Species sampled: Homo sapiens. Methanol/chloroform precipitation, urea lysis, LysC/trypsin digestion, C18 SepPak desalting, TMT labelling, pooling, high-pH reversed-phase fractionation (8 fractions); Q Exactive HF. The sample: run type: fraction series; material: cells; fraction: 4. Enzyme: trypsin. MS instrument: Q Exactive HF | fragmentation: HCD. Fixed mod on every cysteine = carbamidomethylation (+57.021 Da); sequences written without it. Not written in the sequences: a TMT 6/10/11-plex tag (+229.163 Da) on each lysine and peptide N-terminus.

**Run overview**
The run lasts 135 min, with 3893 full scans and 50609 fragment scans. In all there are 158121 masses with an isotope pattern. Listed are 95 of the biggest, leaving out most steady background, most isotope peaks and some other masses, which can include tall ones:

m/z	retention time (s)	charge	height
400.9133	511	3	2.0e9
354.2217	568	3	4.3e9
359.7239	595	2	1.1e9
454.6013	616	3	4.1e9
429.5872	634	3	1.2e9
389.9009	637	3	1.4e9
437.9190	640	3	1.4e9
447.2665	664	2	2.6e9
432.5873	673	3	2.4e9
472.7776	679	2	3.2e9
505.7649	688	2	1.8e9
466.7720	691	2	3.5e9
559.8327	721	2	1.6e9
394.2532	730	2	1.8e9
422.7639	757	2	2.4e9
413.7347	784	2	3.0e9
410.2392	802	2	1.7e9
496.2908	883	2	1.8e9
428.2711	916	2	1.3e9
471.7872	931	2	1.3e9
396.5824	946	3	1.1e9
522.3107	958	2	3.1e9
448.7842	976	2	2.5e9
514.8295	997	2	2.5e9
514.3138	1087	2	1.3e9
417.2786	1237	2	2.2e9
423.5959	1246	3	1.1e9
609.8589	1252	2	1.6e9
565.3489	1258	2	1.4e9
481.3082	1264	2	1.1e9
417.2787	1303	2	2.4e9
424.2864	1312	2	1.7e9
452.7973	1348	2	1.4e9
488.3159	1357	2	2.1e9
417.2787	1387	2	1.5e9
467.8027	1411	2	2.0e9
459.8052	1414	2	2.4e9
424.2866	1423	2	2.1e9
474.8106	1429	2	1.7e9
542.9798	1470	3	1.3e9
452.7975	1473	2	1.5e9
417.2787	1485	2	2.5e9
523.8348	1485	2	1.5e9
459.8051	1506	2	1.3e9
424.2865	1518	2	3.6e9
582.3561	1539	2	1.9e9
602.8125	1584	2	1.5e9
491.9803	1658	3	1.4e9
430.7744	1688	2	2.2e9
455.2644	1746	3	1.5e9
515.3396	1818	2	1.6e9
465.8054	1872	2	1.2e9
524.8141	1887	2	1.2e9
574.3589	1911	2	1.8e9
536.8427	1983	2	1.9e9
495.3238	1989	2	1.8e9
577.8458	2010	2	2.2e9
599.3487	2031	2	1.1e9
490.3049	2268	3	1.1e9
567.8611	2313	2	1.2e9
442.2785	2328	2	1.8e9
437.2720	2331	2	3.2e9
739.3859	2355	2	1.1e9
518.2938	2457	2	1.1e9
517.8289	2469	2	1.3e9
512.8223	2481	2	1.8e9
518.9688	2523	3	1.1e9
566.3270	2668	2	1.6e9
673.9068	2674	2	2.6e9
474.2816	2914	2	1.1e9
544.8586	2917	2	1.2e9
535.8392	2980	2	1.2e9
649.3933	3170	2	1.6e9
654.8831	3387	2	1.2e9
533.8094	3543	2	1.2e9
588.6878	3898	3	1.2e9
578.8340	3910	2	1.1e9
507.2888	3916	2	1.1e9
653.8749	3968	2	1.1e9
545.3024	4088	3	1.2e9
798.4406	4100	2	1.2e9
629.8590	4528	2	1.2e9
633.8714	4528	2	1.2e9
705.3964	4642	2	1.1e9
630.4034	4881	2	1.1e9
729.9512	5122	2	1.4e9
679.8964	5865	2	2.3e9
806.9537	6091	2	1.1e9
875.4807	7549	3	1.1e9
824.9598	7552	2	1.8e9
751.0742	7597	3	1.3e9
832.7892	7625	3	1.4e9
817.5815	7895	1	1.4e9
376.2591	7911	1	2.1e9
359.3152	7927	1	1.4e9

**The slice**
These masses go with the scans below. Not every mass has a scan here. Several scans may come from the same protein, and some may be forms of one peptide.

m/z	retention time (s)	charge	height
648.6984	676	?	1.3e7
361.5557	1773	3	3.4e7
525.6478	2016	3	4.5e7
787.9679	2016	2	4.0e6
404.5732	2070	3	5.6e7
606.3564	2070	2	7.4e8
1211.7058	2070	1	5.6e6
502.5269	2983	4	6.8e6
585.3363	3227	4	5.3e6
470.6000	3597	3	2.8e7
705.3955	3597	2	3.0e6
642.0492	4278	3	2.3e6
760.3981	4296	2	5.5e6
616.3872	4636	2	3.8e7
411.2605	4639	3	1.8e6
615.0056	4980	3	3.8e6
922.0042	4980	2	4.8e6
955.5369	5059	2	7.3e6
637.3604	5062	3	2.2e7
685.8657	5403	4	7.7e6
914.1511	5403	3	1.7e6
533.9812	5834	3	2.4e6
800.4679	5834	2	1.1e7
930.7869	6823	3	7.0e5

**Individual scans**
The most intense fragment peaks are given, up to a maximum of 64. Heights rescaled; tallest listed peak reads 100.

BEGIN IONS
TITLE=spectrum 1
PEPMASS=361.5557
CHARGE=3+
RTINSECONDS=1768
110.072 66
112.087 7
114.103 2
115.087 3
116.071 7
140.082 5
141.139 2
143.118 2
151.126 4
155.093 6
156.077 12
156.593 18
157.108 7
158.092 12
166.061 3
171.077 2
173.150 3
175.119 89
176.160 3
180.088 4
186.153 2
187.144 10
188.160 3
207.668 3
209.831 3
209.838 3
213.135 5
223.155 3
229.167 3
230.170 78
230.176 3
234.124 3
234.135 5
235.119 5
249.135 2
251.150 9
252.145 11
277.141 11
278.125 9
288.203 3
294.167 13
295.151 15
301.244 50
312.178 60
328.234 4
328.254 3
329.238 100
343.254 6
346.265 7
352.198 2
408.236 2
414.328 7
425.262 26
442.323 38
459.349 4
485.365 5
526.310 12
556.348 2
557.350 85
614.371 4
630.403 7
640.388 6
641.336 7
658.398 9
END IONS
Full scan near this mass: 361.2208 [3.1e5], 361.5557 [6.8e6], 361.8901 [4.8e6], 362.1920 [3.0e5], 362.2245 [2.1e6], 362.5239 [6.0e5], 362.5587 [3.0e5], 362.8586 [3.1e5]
What each peak is: y1 +R at 175.119 | y2 +H at 312.178 | y2 2+ at 156.593 | y3 +L at 425.262 | y3 2+ at 213.135 | y4 +T at 526.310 | y5 +D at 641.336 | y6 3+ +I at 252.145 | b1 +V at 329.238 | b2 +I at 442.323 | b3 +D at 557.350 | b4 +T at 658.398 | y1-H2O at 157.108 | y1-NH3 at 158.092 | y2-H2O at 294.167 | y2-NH3 at 295.151 | y3-NH3 at 408.236 | b4-H2O at 640.388 | a1 at 301.244 | a2 at 414.328 | a4 at 630.403 | internal-LH-CO at 223.155 | internal-LH at 251.150 | internal-TLH at 352.198 | imm. H at 110.072 | imm. R-NH3 at 112.087 | tag ion at 230.170
Proposed peptide: VIDTLHR [firm]
From: Damage-control phosphatase ARMT1 (ARMT1, Q9H993)

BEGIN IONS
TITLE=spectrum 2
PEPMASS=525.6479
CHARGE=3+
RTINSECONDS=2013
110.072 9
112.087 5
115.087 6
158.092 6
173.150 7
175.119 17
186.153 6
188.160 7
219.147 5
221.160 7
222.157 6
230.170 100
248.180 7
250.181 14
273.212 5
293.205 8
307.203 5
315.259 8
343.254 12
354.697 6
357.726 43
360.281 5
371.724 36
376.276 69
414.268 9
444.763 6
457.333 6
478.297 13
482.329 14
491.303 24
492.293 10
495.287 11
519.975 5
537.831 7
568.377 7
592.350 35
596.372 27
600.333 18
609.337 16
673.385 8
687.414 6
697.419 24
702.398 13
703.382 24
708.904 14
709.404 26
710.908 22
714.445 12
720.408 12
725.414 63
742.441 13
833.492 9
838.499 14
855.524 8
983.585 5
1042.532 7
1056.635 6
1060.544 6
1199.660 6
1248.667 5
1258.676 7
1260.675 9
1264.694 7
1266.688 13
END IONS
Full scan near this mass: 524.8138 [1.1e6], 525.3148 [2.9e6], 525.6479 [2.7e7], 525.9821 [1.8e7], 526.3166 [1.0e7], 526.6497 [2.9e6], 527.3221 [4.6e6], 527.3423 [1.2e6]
What each peak is: y1 +K at 376.276 | y2 +D at 491.303 | y3 +T at 592.350 | y4 +Q at 720.408 | y5 +L at 833.492 | b1 +L at 343.254 | b2 2+ +R at 250.181 | b3 2+ +N at 307.203 | b4 +E at 742.441 | b4 2+ at 371.724 | b5 +L at 855.524 | b6 +Q at 983.585 | b6 2+ at 492.293 | b8 +TD at 1199.660 | b8 2+ at 600.333 | y4-H2O at 702.398 | y4-NH3 at 703.382 | b2-NH3 at 482.329 | b3-NH3 at 596.372 | b4-NH3 at 725.414 | b5-NH3 at 838.499 | a1 at 315.259 | a4 at 714.445 | parent-NH3 3+ at 519.975 | imm. R-NH3 at 112.087 | tag ion at 230.170
Proposed peptide: LRNELQTDK [firm]
From: Damage-control phosphatase ARMT1 (ARMT1, Q9H993)

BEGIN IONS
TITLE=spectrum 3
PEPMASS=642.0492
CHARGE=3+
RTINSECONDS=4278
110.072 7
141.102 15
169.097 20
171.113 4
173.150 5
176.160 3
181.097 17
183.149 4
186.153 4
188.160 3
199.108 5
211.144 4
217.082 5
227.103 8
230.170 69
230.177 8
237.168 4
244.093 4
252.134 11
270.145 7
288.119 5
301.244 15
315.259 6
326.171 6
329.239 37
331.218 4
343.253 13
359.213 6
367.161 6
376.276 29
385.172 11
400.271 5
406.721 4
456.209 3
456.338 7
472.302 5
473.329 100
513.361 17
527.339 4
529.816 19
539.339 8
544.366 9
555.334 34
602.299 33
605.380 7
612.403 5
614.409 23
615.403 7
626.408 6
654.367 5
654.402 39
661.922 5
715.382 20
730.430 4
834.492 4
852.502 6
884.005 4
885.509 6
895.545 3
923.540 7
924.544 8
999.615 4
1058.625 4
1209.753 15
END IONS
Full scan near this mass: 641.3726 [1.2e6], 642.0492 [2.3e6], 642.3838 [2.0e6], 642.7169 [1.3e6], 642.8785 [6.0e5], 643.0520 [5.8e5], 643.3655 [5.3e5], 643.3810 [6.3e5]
What each peak is: y1 +K at 376.276 | y2 +P at 473.329 | y2 2+ at 237.168 | y5 2+ +AVR at 400.271 | y7 +AE at 999.615 | y9 +PL at 1209.753 | y9 2+ at 605.380 | y10 2+ +L at 661.922 | b1 +E at 359.213 | b3 +QD at 602.299 | b4 +L at 715.382 | y3-NH3 at 612.403 | a1 at 331.218 | internal-DLP at 326.171 | tag ion at 230.170
Proposed peptide: EQDLPLAEAVRPK [firm]
From: Synapse-associated protein 1 (SYAP1, Q96A49)

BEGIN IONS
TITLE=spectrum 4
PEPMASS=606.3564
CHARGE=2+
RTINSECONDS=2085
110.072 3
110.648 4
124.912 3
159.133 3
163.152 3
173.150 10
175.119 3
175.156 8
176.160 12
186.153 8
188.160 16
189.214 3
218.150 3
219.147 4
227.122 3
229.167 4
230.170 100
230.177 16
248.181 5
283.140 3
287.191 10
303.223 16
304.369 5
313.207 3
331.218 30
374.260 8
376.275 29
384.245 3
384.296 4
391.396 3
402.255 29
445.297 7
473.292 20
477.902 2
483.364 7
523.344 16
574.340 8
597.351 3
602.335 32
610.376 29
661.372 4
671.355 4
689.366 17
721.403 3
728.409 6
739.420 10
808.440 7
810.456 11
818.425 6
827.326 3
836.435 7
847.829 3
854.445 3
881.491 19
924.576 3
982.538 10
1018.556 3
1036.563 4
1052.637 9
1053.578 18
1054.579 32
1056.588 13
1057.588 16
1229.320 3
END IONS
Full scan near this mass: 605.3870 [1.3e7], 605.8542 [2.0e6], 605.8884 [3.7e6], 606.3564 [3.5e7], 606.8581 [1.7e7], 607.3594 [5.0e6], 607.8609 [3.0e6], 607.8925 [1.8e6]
What each peak is: y1 +K at 376.275 | y2 +F at 523.344 | y3 +S at 610.376 | y4 +E at 739.420 | y5 +A at 810.456 | y6 +A at 881.491 | b1 +T at 331.218 | b2 +A at 402.255 | b3 +A at 473.292 | b4 +E at 602.335 | b5 +S at 689.366 | b6 +F at 836.435 | y4-H2O at 721.403 | b2-H2O at 384.245 | b5-H2O at 671.355 | b6-H2O at 818.425 | a1 at 303.223 | a2 at 374.260 | a3 at 445.297 | a4 at 574.340 | a5 at 661.372 | a6 at 808.440 | parent-H2O 2+ at 597.351 | tag ion at 230.170
Proposed peptide: TAAESFK [firm]
From: Protein disulfide-isomerase (P4HB, P07237)

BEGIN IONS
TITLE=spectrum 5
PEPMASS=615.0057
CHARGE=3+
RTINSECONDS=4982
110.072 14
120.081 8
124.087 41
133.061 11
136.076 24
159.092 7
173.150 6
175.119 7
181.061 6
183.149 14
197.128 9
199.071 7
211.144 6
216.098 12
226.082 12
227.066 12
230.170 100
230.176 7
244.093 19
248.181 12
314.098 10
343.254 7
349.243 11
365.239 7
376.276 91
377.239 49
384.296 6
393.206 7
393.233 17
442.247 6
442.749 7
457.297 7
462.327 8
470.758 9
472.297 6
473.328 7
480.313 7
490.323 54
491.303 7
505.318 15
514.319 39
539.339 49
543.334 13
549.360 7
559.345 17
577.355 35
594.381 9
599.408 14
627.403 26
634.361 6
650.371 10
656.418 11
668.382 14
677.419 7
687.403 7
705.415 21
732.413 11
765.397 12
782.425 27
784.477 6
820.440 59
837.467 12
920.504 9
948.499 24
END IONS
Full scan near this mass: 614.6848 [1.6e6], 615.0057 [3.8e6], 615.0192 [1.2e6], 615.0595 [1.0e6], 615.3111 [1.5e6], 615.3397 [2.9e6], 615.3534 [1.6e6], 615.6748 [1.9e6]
What each peak is: y1 +K at 376.276 | y2 +Y at 539.339 | y3 +E at 668.382 | y4 +N at 782.425 | b1 +F at 377.239 | b2 +L at 490.323 | b3 +S at 577.355 | b4 +Q at 705.415 | b5 +D at 820.440 | b6 +Q at 948.499 | y3-H2O at 650.371 | y4-NH3 at 765.397 | b3-H2O at 559.345 | b4-H2O at 687.403 | a1 at 349.243 | a2 at 462.327 | a3 at 549.360 | a4 at 677.419 | a6 at 920.504 | internal-SQ at 216.098 | internal-QD at 244.093 | imm. F at 120.081 | imm. Y at 136.076 | tag ion at 230.170
Proposed peptide: FLSQDQINEYK [firm]
From: Calmodulin-like protein 4 (CALML4, Q96GE6)

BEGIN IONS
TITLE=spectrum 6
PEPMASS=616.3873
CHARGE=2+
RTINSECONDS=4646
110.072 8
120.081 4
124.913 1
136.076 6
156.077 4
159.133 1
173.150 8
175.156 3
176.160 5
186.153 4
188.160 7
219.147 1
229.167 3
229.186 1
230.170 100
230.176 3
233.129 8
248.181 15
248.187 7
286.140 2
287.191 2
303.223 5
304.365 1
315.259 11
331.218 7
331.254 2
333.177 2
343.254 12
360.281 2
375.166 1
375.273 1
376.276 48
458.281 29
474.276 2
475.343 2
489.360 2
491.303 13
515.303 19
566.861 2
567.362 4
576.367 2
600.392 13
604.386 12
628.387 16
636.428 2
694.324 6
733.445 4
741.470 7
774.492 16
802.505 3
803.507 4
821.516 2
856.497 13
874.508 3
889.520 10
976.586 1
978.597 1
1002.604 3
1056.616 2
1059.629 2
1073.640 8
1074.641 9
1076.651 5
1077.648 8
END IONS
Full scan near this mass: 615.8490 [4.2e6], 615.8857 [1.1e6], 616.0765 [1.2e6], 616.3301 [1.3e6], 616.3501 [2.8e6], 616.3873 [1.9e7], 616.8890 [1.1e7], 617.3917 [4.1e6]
What each peak is: y1 +K at 376.276 | y2 +D at 491.303 | y3 +I at 604.386 | y5 +GI at 774.492 | y6 +D at 889.520 | b1 +I at 343.254 | b2 +D at 458.281 | b3 +G at 515.303 | b4 +I at 628.387 | b5 +I at 741.470 | b6 +D at 856.497 | y2-NH3 at 474.276 | a1 at 315.259 | a4 at 600.392 | internal-DGI at 286.140 | tag ion at 230.170
Proposed peptide: IDGIIDK [good]
From: Synapse-associated protein 1 (SYAP1, Q96A49) (or a close relative)

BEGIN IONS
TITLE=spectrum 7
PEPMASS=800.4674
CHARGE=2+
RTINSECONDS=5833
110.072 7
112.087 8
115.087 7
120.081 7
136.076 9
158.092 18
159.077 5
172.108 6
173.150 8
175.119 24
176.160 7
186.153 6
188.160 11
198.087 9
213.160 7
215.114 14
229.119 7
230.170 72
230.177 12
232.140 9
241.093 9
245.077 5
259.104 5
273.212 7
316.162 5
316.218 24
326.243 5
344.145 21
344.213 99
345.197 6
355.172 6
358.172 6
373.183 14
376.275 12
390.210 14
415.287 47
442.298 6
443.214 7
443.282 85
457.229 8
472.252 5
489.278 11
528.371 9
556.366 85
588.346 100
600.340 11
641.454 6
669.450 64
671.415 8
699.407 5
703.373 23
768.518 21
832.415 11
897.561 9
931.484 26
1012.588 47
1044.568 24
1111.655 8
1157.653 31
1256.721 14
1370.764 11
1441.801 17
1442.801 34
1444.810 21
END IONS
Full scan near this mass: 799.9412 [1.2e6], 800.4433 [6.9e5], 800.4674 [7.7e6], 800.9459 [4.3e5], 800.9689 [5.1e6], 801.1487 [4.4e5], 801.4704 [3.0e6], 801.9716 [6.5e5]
What each peak is: y1 +R at 175.119 | y2 +G at 232.140 | y4 +GT at 390.210 | y5 +V at 489.278 | y6 +V at 588.346 | y7 +D at 703.373 | y8 +E at 832.415 | y9 +V at 931.484 | y10 +I at 1044.568 | y11 +L at 1157.653 | y12 +V at 1256.721 | b1 +N at 344.213 | b2 +V at 443.282 | b3 +L at 556.366 | b4 +I at 669.450 | b5 +V at 768.518 | b6 +E at 897.561 | b7 +D at 1012.588 | b8 +V at 1111.655 | y1-NH3 at 158.092 | y2-NH3 at 215.114 | y3-NH3 at 316.162 | y4-NH3 at 373.183 | y5-NH3 at 472.252 | a1 at 316.218 | a2 at 415.287 | a3 at 528.371 | a4 at 641.454 | internal-GT at 159.077 | internal-VL at 213.160 | internal-VE at 229.119 | internal-ED at 245.077 | internal-VLI at 326.243 | internal-VED at 344.145 | internal-VEDV at 443.214 | internal-IVED at 457.229 | imm. R-NH3 at 112.087 | tag ion at 230.170
Proposed peptide: NVLIVEDVVGTGR [firm]
From: Phosphoribosyltransferase domain-containing protein 1 (PRTFDC1, Q9NRG1)

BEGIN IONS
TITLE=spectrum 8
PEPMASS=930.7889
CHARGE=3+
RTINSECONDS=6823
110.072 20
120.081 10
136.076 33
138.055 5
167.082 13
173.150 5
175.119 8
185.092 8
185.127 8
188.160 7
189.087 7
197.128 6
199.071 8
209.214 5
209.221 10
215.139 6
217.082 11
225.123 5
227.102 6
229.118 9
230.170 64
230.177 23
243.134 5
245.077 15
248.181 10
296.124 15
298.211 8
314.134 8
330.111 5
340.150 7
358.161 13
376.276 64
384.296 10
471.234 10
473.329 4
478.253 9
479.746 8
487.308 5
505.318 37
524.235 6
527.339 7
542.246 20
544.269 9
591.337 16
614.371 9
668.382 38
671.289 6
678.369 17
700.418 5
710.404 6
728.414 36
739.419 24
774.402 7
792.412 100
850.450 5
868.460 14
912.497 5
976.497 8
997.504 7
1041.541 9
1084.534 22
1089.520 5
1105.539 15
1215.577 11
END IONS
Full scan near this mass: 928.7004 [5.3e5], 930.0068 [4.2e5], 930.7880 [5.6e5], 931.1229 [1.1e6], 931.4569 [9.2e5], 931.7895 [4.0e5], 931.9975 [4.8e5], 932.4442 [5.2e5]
What each peak is: y1 +K at 376.276 | y2 +E at 505.318 | y3 +Y at 668.382 | y4 +A at 739.419 | y5 +E at 868.460 | y6 +E at 997.504 | y7 +S at 1084.534 | y8 +M at 1215.577 | b2 +M(ox)T at 478.253 | b3 +L at 591.337 | b4 +S at 678.369 | b5 +N at 792.412 | b7 +PS at 976.497 | b8 +E at 1105.539 | y2-H2O at 487.308 | y5-H2O at 850.450 | b3-CH4SO at 527.339 | b4-CH4SO at 614.371 | b5-CH4SO at 728.414 | b5-H2O at 774.402 | b7-CH4SO at 912.497 | b8-CH4SO at 1041.541 | internal-PS-H2O at 167.082 | internal-PS at 185.092 | internal-SE-CO at 189.087 | internal-TL-H2O at 197.128 | internal-SE-H2O at 199.071 | internal-TL at 215.139 | internal-SE at 217.082 | internal-EL-H2O at 225.123 | internal-LD at 229.118 | internal-EL at 243.134 | internal-DE at 245.077 | internal-PSE-H2O at 296.124 | internal-PSE at 314.134 | internal-ELD-H2O at 340.150 | internal-ELD at 358.161 | internal-PSELD at 542.246 | internal-PSELDE at 671.289 | imm. Y at 136.076 | tag ion at 230.170
Proposed peptide: M(ox)TLSNPSELDELMSEEAYEK [firm]
From: Glycine cleavage system H protein, mitochondrial (GCSH, P23434)

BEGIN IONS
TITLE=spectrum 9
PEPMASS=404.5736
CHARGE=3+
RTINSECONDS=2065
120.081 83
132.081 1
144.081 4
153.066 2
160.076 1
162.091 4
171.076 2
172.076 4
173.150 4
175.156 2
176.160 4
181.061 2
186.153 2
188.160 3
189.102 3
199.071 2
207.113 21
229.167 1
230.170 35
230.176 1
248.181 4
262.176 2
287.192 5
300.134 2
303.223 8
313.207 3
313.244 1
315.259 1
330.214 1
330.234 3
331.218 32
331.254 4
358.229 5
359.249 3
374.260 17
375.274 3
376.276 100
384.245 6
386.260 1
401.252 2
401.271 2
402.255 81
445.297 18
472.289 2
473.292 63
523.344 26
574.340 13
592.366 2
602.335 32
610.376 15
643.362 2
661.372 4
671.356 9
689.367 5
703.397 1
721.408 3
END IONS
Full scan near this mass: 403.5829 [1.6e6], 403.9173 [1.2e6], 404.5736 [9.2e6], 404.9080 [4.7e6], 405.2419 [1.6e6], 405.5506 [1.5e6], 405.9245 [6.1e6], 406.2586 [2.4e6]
Same neutral mass as scan 4, in a different charge state and at about the same time. The peaks in common include that scan's b1, b2, b3, b4, b5, y1, y2 and y3.
What each peak is: y1 +K at 376.276 | y2 +F at 523.344 | y2 2+ at 262.176 | y3 +S at 610.376 | b1 +T at 331.218 | b2 +A at 402.255 | b3 +A at 473.292 | b4 +E at 602.335 | b5 +S at 689.367 | y1-NH3 at 359.249 | y3-H2O at 592.366 | y4-H2O at 721.408 | b2-H2O at 384.245 | b5-H2O at 671.356 | a1 at 303.223 | a2 at 374.260 | a3 at 445.297 | a4 at 574.340 | a5 at 661.372 | imm. F at 120.081 | tag ion at 230.170
Proposed peptide: TAAESFK [firm]
From: Protein disulfide-isomerase (P4HB, P07237)

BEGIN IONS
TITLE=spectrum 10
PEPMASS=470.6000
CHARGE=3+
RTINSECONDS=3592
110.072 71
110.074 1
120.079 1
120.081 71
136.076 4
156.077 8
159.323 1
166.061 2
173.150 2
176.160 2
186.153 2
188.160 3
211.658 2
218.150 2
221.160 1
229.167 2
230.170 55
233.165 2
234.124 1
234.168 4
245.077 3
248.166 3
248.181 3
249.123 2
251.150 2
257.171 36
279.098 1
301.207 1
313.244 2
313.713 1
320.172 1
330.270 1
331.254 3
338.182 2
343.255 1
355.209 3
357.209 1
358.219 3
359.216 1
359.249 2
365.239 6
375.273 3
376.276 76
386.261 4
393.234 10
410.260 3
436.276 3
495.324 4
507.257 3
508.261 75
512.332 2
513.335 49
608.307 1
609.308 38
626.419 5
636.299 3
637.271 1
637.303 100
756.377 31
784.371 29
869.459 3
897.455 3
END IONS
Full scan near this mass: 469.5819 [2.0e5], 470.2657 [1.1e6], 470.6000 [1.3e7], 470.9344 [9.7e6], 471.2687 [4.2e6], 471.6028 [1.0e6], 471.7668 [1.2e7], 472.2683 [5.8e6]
What each peak is: y1 +K at 376.276 | y2 +H at 513.335 | y2 2+ at 257.171 | y3 +I at 626.419 | y3 2+ at 313.713 | b1 +Y at 393.234 | b2 +D at 508.261 | b3 +E at 637.303 | b4 +F at 784.371 | b5 +I at 897.455 | y1-NH3 at 359.249 | y2-H2O at 495.324 | a1 at 365.239 | a3 at 609.308 | a4 at 756.377 | a5 at 869.459 | internal-DE at 245.077 | internal-IH at 251.150 | imm. H at 110.072 | imm. F at 120.081 | imm. Y at 136.076 | tag ion at 230.170
Proposed peptide: YDEFIHK [firm]
From: Calmodulin-like protein 4 (CALML4, Q96GE6)

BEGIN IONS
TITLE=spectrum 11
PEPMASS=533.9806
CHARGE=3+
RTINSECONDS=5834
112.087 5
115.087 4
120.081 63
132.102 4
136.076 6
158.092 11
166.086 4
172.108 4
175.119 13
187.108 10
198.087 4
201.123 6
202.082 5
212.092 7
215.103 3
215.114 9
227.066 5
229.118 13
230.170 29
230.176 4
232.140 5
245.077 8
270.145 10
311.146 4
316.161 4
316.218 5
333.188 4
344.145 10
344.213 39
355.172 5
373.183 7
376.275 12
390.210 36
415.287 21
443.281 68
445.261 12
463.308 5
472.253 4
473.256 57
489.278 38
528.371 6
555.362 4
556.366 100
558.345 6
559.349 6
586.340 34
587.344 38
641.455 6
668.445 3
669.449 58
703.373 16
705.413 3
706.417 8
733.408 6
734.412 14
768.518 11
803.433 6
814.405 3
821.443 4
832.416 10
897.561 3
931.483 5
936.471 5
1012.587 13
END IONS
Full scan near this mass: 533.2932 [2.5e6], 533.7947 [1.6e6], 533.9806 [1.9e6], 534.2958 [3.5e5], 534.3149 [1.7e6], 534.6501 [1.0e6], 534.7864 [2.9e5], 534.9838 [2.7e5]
Same neutral mass as scan 7, in a different charge state and at about the same time. Recurring here: that scan's b7, y1, y2, y4, y5, y7, y8 and y9.
What each peak is: y1 +R at 175.119 | y2 +G at 232.140 | y3 +T at 333.188 | y4 +G at 390.210 | y5 +V at 489.278 | y7 +DV at 703.373 | y8 +E at 832.416 | y9 +V at 931.483 | b1 +N at 344.213 | b2 +V at 443.281 | b3 +L at 556.366 | b4 +I at 669.449 | b5 +V at 768.518 | b6 +E at 897.561 | b7 +D at 1012.587 | y1-NH3 at 158.092 | y2-NH3 at 215.114 | y3-NH3 at 316.161 | y4-NH3 at 373.183 | y5-NH3 at 472.253 | y8-H2O at 814.405 | a1 at 316.218 | a2 at 415.287 | a3 at 528.371 | a4 at 641.455 | internal-DV-CO at 187.108 | internal-VE-CO at 201.123 | internal-DV at 215.103 | internal-ED-H2O at 227.066 | internal-VE at 229.118 | internal-ED at 245.077 | internal-VED at 344.145 | imm. R-NH3 at 112.087 | tag ion at 230.170
Proposed peptide: NVLIVEDVVGTGR [firm]
From: Phosphoribosyltransferase domain-containing protein 1 (PRTFDC1, Q9NRG1)

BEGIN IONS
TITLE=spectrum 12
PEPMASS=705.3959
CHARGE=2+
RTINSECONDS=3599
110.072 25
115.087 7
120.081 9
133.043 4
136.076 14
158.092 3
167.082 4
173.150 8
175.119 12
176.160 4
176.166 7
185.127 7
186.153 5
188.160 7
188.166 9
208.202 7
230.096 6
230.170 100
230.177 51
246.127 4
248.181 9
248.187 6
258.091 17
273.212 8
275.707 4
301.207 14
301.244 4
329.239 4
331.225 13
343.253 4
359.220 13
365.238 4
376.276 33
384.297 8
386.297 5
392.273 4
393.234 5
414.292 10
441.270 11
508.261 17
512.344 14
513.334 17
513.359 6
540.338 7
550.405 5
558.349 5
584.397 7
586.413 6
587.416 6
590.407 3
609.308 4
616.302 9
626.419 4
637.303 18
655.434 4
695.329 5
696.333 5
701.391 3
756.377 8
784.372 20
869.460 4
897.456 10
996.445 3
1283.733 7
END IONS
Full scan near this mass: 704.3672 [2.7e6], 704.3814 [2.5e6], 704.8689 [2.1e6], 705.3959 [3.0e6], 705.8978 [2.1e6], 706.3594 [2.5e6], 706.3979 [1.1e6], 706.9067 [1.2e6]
The same neutral mass as scan 10, in a different charge state and at about the same time. Shared peaks include scan 10's b1, b2, b3, b4, b5, y1, y2 and y3.
What each peak is: y1 +K at 376.276 | y2 +H at 513.334 | y3 +I at 626.419 | b1 +Y at 393.234 | b2 +D at 508.261 | b3 +E at 637.303 | b4 +F at 784.372 | b5 +I at 897.456 | a1 at 365.238 | a3 at 609.308 | a4 at 756.377 | a5 at 869.460 | imm. H at 110.072 | imm. F at 120.081 | imm. Y at 136.076 | tag ion at 230.170
Proposed peptide: YDEFIHK [firm]
From: Calmodulin-like protein 4 (CALML4, Q96GE6)

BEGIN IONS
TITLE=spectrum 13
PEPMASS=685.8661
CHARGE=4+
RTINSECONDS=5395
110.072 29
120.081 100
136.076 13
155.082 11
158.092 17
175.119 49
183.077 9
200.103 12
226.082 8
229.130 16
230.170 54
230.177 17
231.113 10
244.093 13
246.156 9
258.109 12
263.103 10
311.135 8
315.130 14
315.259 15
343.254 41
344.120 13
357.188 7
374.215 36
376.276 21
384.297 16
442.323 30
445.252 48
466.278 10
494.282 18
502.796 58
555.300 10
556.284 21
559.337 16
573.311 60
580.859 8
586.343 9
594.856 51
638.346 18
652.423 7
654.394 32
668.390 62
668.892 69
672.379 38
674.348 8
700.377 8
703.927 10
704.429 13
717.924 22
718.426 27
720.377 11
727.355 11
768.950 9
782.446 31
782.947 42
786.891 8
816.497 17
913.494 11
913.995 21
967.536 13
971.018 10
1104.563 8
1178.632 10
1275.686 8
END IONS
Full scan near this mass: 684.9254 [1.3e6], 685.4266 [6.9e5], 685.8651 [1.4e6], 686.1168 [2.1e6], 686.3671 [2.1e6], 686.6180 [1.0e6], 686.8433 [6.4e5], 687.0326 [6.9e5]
What each peak is: y1 +R at 175.119 | y2 +A at 246.156 | y4 +GA at 374.215 | y5 +A at 445.252 | y6 +Q at 573.311 | y7 +V at 672.379 | b1 +L at 343.254 | b2 +V at 442.323 | b7 2+ at 502.796 | b8 2+ +I at 559.337 | b9 2+ +A at 594.856 | b10 2+ +F at 668.390 | b11 2+ +V at 717.924 | b12 2+ +E at 782.446 | b14 2+ +FD at 913.494 | y1-NH3 at 158.092 | y2-NH3 at 229.130 | y4-NH3 at 357.188 | y6-NH3 at 556.284 | b7-NH3 2+ at 494.282 | b9-NH3 2+ at 586.343 | a1 at 315.259 | internal-PG at 155.082 | internal-QA at 200.103 | internal-NE-H2O at 226.082 | internal-NE at 244.093 | internal-FD at 263.103 | imm. H at 110.072 | imm. F at 120.081 | tag ion at 230.170 | b10 2+ isotope at 668.892 | b11 2+ isotope at 718.426 | b12 2+ isotope at 782.947 | b14 2+ isotope at 913.995
Proposed peptide: LVPGRHDIAFVEFDNEVQAGAAR [firm]
From: U1 small nuclear ribonucleoprotein A (SNRPA, P09012)

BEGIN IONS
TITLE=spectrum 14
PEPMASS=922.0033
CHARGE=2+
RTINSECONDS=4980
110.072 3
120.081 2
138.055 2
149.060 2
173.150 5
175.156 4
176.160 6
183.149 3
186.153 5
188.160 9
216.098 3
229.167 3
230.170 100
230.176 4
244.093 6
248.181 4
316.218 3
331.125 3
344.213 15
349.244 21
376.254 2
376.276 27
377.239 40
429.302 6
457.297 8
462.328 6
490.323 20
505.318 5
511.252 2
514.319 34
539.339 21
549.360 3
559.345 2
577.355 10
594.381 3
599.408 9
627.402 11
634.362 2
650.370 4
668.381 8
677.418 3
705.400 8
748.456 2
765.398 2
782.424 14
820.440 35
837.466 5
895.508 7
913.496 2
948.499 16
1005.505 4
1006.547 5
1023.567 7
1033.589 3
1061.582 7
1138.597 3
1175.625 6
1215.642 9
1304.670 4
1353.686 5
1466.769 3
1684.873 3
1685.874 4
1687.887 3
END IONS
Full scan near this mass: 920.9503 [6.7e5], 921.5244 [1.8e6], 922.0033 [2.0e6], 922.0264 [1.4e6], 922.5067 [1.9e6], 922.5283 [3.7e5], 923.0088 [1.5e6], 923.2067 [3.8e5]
The same neutral mass as scan 5, at another charge and at about the same time. The peaks in common include that scan's b2, b3, b5, b6, y1, y2, y3 and y4.
What each peak is: y1 +K at 376.276 | y2 +Y at 539.339 | y3 +E at 668.381 | y4 +N at 782.424 | y5 +I at 895.508 | y6 +Q at 1023.567 | y7 +D at 1138.597 | y9 +SQ at 1353.686 | y10 +L at 1466.769 | b1 +F at 377.239 | b2 +L at 490.323 | b3 +S at 577.355 | b5 +QD at 820.440 | b6 +Q at 948.499 | b7 +I at 1061.582 | b8 +N at 1175.625 | b9 +E at 1304.670 | y3-H2O at 650.370 | y4-NH3 at 765.398 | y6-NH3 at 1006.547 | b3-H2O at 559.345 | a1 at 349.244 | a2 at 462.328 | a3 at 549.360 | a7 at 1033.589 | parent-NH3 2+ at 913.496 | internal-SQ at 216.098 | internal-QD at 244.093 | internal-SQD at 331.125 | imm. F at 120.081 | tag ion at 230.170
Proposed peptide: FLSQDQINEYK [firm]
From: Calmodulin-like protein 4 (CALML4, Q96GE6)
Looks chimeric with: NLGIPLGQDAEEK (2+, m/z 921.52): b2 at 457.297 | y2 at 505.318 | b3 at 514.319 | b4 at 627.402 | y3 at 634.362 | y4 at 705.400 | y7 at 1005.505 | y9 at 1215.642

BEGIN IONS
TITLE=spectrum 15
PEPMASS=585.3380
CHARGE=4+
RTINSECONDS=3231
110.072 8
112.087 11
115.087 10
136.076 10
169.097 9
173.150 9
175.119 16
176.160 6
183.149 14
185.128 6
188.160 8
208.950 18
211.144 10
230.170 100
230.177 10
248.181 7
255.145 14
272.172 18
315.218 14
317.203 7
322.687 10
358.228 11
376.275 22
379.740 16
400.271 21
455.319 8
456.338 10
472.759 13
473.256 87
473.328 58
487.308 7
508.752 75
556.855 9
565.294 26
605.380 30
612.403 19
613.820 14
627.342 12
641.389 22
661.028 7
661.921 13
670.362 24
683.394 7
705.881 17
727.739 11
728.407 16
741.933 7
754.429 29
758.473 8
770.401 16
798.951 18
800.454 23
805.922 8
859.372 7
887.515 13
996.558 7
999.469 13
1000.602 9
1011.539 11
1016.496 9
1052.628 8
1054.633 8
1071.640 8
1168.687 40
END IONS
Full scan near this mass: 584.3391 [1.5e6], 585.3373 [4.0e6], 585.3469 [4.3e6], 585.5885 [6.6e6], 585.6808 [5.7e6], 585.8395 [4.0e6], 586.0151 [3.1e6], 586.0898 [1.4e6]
Relative to scan 3, this peptide measures about 414.20 Da heavier. Shared peaks include scan 3's y1, y2, y5 2+, y9 2+ and y10 2+. Moved by the same mass: scan 3's b3 to 1016.496 (b7 here).
What each peak is: y1 +K at 376.275 | y2 +P at 473.328 | y3 2+ +R at 315.218 | y5 2+ +AV at 400.271 | y8 2+ +LAE at 556.855 | y9 2+ +P at 605.380 | y10 2+ +L at 661.921 | b1 +S at 317.203 | b4 2+ +NGR at 322.687 | b7 +EQD at 1016.496 | b7 2+ at 508.752 | b8 2+ +L at 565.294 | b9 2+ +P at 613.820 | b10 2+ +L at 670.362 | b11 2+ +A at 705.881 | b12 2+ +E at 770.401 | b13 2+ +A at 805.922 | y2-H2O at 455.319 | y3-NH3 at 612.403 | b4-NH3 at 627.342 | b7-NH3 at 999.469 | imm. R-NH3 at 112.087 | tag ion at 230.170
Proposed peptide: SNGREQDLPLAEAVRPK [firm]
From: Synapse-associated protein 1 (SYAP1, Q96A49)

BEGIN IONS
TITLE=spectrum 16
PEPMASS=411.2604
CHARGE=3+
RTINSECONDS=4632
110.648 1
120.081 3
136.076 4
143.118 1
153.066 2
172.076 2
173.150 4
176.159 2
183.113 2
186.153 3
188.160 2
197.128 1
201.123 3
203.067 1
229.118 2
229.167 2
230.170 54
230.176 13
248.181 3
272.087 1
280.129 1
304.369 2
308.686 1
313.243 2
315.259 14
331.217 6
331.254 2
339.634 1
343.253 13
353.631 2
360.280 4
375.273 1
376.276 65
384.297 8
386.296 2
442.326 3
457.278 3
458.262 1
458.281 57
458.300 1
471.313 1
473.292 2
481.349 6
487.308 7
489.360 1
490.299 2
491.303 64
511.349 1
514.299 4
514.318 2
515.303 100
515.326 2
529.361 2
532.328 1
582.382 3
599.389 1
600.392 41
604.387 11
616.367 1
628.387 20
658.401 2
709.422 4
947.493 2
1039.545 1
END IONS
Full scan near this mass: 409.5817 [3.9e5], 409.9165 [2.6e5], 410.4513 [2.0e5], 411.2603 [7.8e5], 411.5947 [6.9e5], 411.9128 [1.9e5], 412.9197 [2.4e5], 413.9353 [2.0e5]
The same neutral mass as scan 6, at another charge and at about the same time. Recurring here: scan 6's b1, b2, b3, b4, y1, y2 and y3.
What each peak is: y1 +K at 376.276 | y2 +D at 491.303 | y3 +I at 604.387 | b1 +I at 343.253 | b2 +D at 458.281 | b3 +G at 515.303 | b4 +I at 628.387 | y2-H2O at 473.292 | a1 at 315.259 | a3 at 487.308 | a4 at 600.392 | internal-ID-CO at 201.123 | internal-ID at 229.118 | tag ion at 230.170
Proposed peptide: IDGIIDK [good]
From: Synapse-associated protein 1 (SYAP1, Q96A49) (or a close relative)

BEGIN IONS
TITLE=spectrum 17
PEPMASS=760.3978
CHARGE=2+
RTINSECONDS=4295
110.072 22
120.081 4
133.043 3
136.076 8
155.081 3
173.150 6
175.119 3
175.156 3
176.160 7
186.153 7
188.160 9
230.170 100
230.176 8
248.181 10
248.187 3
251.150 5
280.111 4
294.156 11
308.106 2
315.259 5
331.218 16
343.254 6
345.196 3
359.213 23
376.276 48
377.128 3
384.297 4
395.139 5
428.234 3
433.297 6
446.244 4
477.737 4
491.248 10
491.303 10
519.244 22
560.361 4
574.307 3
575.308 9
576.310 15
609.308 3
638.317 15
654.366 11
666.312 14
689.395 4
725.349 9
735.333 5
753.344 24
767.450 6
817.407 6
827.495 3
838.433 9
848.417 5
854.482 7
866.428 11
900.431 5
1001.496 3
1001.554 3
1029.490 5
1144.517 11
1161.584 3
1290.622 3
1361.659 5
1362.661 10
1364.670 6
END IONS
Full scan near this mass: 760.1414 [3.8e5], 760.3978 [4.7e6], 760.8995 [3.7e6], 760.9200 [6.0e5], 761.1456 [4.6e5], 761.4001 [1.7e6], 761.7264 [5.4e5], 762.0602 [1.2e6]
What each peak is: y1 +K at 376.276 | y2 +D at 491.303 | y3 +Y at 654.366 | y4 +L at 767.450 | y5 +S at 854.482 | y6 +F at 1001.554 | y7 +C at 1161.584 | b1 +E at 359.213 | b2 +C at 519.244 | b3 +F at 666.312 | b4 +S at 753.344 | b5 +L at 866.428 | b6 +Y at 1029.490 | b7 +D at 1144.517 | b4-H2O at 735.333 | b5-H2O at 848.417 | a1 at 331.218 | a2 at 491.248 | a3 at 638.317 | a4 at 725.349 | a5 at 838.433 | a6 at 1001.496 | internal-CF-CO at 280.111 | internal-CF at 308.106 | internal-CFS-H2O at 377.128 | internal-CFS at 395.139 | imm. F at 120.081 | imm. C(cam) at 133.043 | imm. Y at 136.076 | tag ion at 230.170
Proposed peptide: ECFSLYDK [firm]
From: Calmodulin-like protein 4 (CALML4, Q96GE6)

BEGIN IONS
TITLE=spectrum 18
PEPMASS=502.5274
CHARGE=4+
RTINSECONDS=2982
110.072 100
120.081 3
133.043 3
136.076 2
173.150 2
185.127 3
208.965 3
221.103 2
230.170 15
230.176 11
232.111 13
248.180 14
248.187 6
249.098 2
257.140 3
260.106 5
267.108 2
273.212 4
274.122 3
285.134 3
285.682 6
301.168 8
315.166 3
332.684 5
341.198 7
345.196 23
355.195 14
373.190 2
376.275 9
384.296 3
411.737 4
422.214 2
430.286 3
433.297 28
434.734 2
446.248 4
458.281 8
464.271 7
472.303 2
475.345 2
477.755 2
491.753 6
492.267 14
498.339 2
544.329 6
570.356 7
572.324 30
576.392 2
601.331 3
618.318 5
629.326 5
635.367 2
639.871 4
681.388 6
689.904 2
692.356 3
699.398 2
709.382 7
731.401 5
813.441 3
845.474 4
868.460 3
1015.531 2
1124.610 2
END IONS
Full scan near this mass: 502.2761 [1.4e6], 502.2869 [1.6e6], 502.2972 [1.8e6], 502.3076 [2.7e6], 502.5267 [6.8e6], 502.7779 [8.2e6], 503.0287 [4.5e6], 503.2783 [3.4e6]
What each peak is: y1 +K at 376.275 | y2 +G at 433.297 | y3 +H at 570.356 | y3 2+ at 285.682 | y4 +E at 699.398 | y5 +N at 813.441 | b1 +D at 345.196 | b2 +L at 458.281 | b3 +N at 572.324 | b4 +H at 709.382 | b4 2+ at 355.195 | b5 2+ +I at 411.737 | b6 2+ +C at 491.753 | y4-H2O at 681.388 | y4-H2O 2+ at 341.198 | b4-NH3 at 692.356 | a2 at 430.286 | a3 at 544.329 | internal-CV-CO at 232.111 | internal-EH-H2O at 249.098 | internal-CV at 260.106 | internal-EH at 267.108 | internal-IC at 274.122 | internal-ICV at 373.190 | imm. H at 110.072 | imm. C(cam) at 133.043 | tag ion at 230.170
Proposed peptide: DLNHICVINEHGK [firm]
From: Phosphoribosyltransferase domain-containing protein 1 (PRTFDC1, Q9NRG1)

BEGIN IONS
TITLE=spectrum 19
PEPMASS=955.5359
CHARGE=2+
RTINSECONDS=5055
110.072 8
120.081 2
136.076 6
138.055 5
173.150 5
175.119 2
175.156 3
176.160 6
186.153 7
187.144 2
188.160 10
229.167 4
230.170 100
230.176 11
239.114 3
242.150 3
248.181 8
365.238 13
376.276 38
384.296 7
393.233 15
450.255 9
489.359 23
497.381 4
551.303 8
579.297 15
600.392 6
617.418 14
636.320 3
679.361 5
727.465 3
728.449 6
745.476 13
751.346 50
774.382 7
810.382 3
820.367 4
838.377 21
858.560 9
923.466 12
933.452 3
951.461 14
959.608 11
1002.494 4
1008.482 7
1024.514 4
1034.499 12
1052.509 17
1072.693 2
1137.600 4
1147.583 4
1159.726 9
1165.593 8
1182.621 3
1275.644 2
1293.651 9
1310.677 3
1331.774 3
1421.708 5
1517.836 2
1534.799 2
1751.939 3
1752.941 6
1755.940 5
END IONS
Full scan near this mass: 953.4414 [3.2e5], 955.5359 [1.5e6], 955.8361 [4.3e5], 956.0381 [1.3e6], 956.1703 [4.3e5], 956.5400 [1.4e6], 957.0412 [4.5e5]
What each peak is: y1 +K at 376.276 | y2 +L at 489.359 | y3 +Q at 617.418 | y4 +Q at 745.476 | y5 +L at 858.560 | y6 +T at 959.608 | y7 +L at 1072.693 | y8 +S at 1159.726 | y10 +GD at 1331.774 | y12 +GE at 1517.836 | b1 +Y at 393.233 | b2 +G at 450.255 | b3 +E at 579.297 | b4 +G at 636.320 | b5 +D at 751.346 | b6 +S at 838.377 | b7 +L at 951.461 | b8 +T at 1052.509 | b9 +L at 1165.593 | b10 +Q at 1293.651 | b11 +Q at 1421.708 | b12 +L at 1534.799 | y3-NH3 at 600.392 | y4-H2O at 727.465 | y4-NH3 at 728.449 | b6-H2O at 820.367 | b7-H2O at 933.452 | b8-H2O at 1034.499 | b9-H2O at 1147.583 | b10-H2O at 1275.644 | a1 at 365.238 | a3 at 551.303 | a6 at 810.382 | a7 at 923.466 | a8 at 1024.514 | a9 at 1137.600 | internal-LQ at 242.150 | imm. Y at 136.076 | tag ion at 230.170
Proposed peptide: YGEGDSLTLQQLK [firm]
From: Metal cation symporter ZIP14 (SLC39A14, Q15043)

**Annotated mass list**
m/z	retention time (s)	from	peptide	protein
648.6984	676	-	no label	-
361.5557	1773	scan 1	VIDTLHR	ARMT1
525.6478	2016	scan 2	LRNELQTDK	ARMT1
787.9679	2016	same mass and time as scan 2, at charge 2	LRNELQTDK	ARMT1
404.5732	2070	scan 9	TAAESFK	P4HB
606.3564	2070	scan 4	TAAESFK	P4HB
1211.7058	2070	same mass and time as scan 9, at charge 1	TAAESFK	P4HB
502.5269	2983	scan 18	DLNHICVINEHGK	PRTFDC1
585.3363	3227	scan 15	SNGREQDLPLAEAVRPK	SYAP1
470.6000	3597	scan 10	YDEFIHK	CALML4
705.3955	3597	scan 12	YDEFIHK	CALML4
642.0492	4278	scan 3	EQDLPLAEAVRPK	SYAP1
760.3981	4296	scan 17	ECFSLYDK	CALML4
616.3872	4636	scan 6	IDGIIDK	SYAP1 (or a close relative)
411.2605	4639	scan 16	IDGIIDK	SYAP1 (or a close relative)
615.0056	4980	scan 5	FLSQDQINEYK	CALML4
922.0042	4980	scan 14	FLSQDQINEYK	CALML4
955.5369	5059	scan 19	YGEGDSLTLQQLK	SLC39A14
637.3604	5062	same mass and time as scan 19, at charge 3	YGEGDSLTLQQLK	SLC39A14
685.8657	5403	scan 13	LVPGRHDIAFVEFDNEVQAGAAR	SNRPA
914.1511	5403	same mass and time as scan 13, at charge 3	LVPGRHDIAFVEFDNEVQAGAAR	SNRPA
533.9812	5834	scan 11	NVLIVEDVVGTGR	PRTFDC1
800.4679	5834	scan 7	NVLIVEDVVGTGR	PRTFDC1
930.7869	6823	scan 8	M(ox)TLSNPSELDELMSEEAYEK	GCSH

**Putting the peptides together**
- Scans 1 and 2: 2 peptides of Damage-control phosphatase ARMT1 (ARMT1, Q9H993). These scans cover residues 32-38 and 65-73 of its 441 residues.
- Scans 3, 6, 15 and 16: 3 peptides of Synapse-associated protein 1 (SYAP1, Q96A49). These scans cover residues 92-98 and 231-247 of its 352 residues. 1 of the peptides could also come from a close relative.
- Scans 5, 10, 12, 14 and 17: 3 peptides of Calmodulin-like protein 4 (CALML4, Q96GE6). These scans cover residues 47-65 and 182-188 of its 196 residues.
- Scans 7, 11 and 18: 2 peptides of Phosphoribosyltransferase domain-containing protein 1 (PRTFDC1, Q9NRG1). These scans cover residues 136-148 and 208-220 of its 225 residues.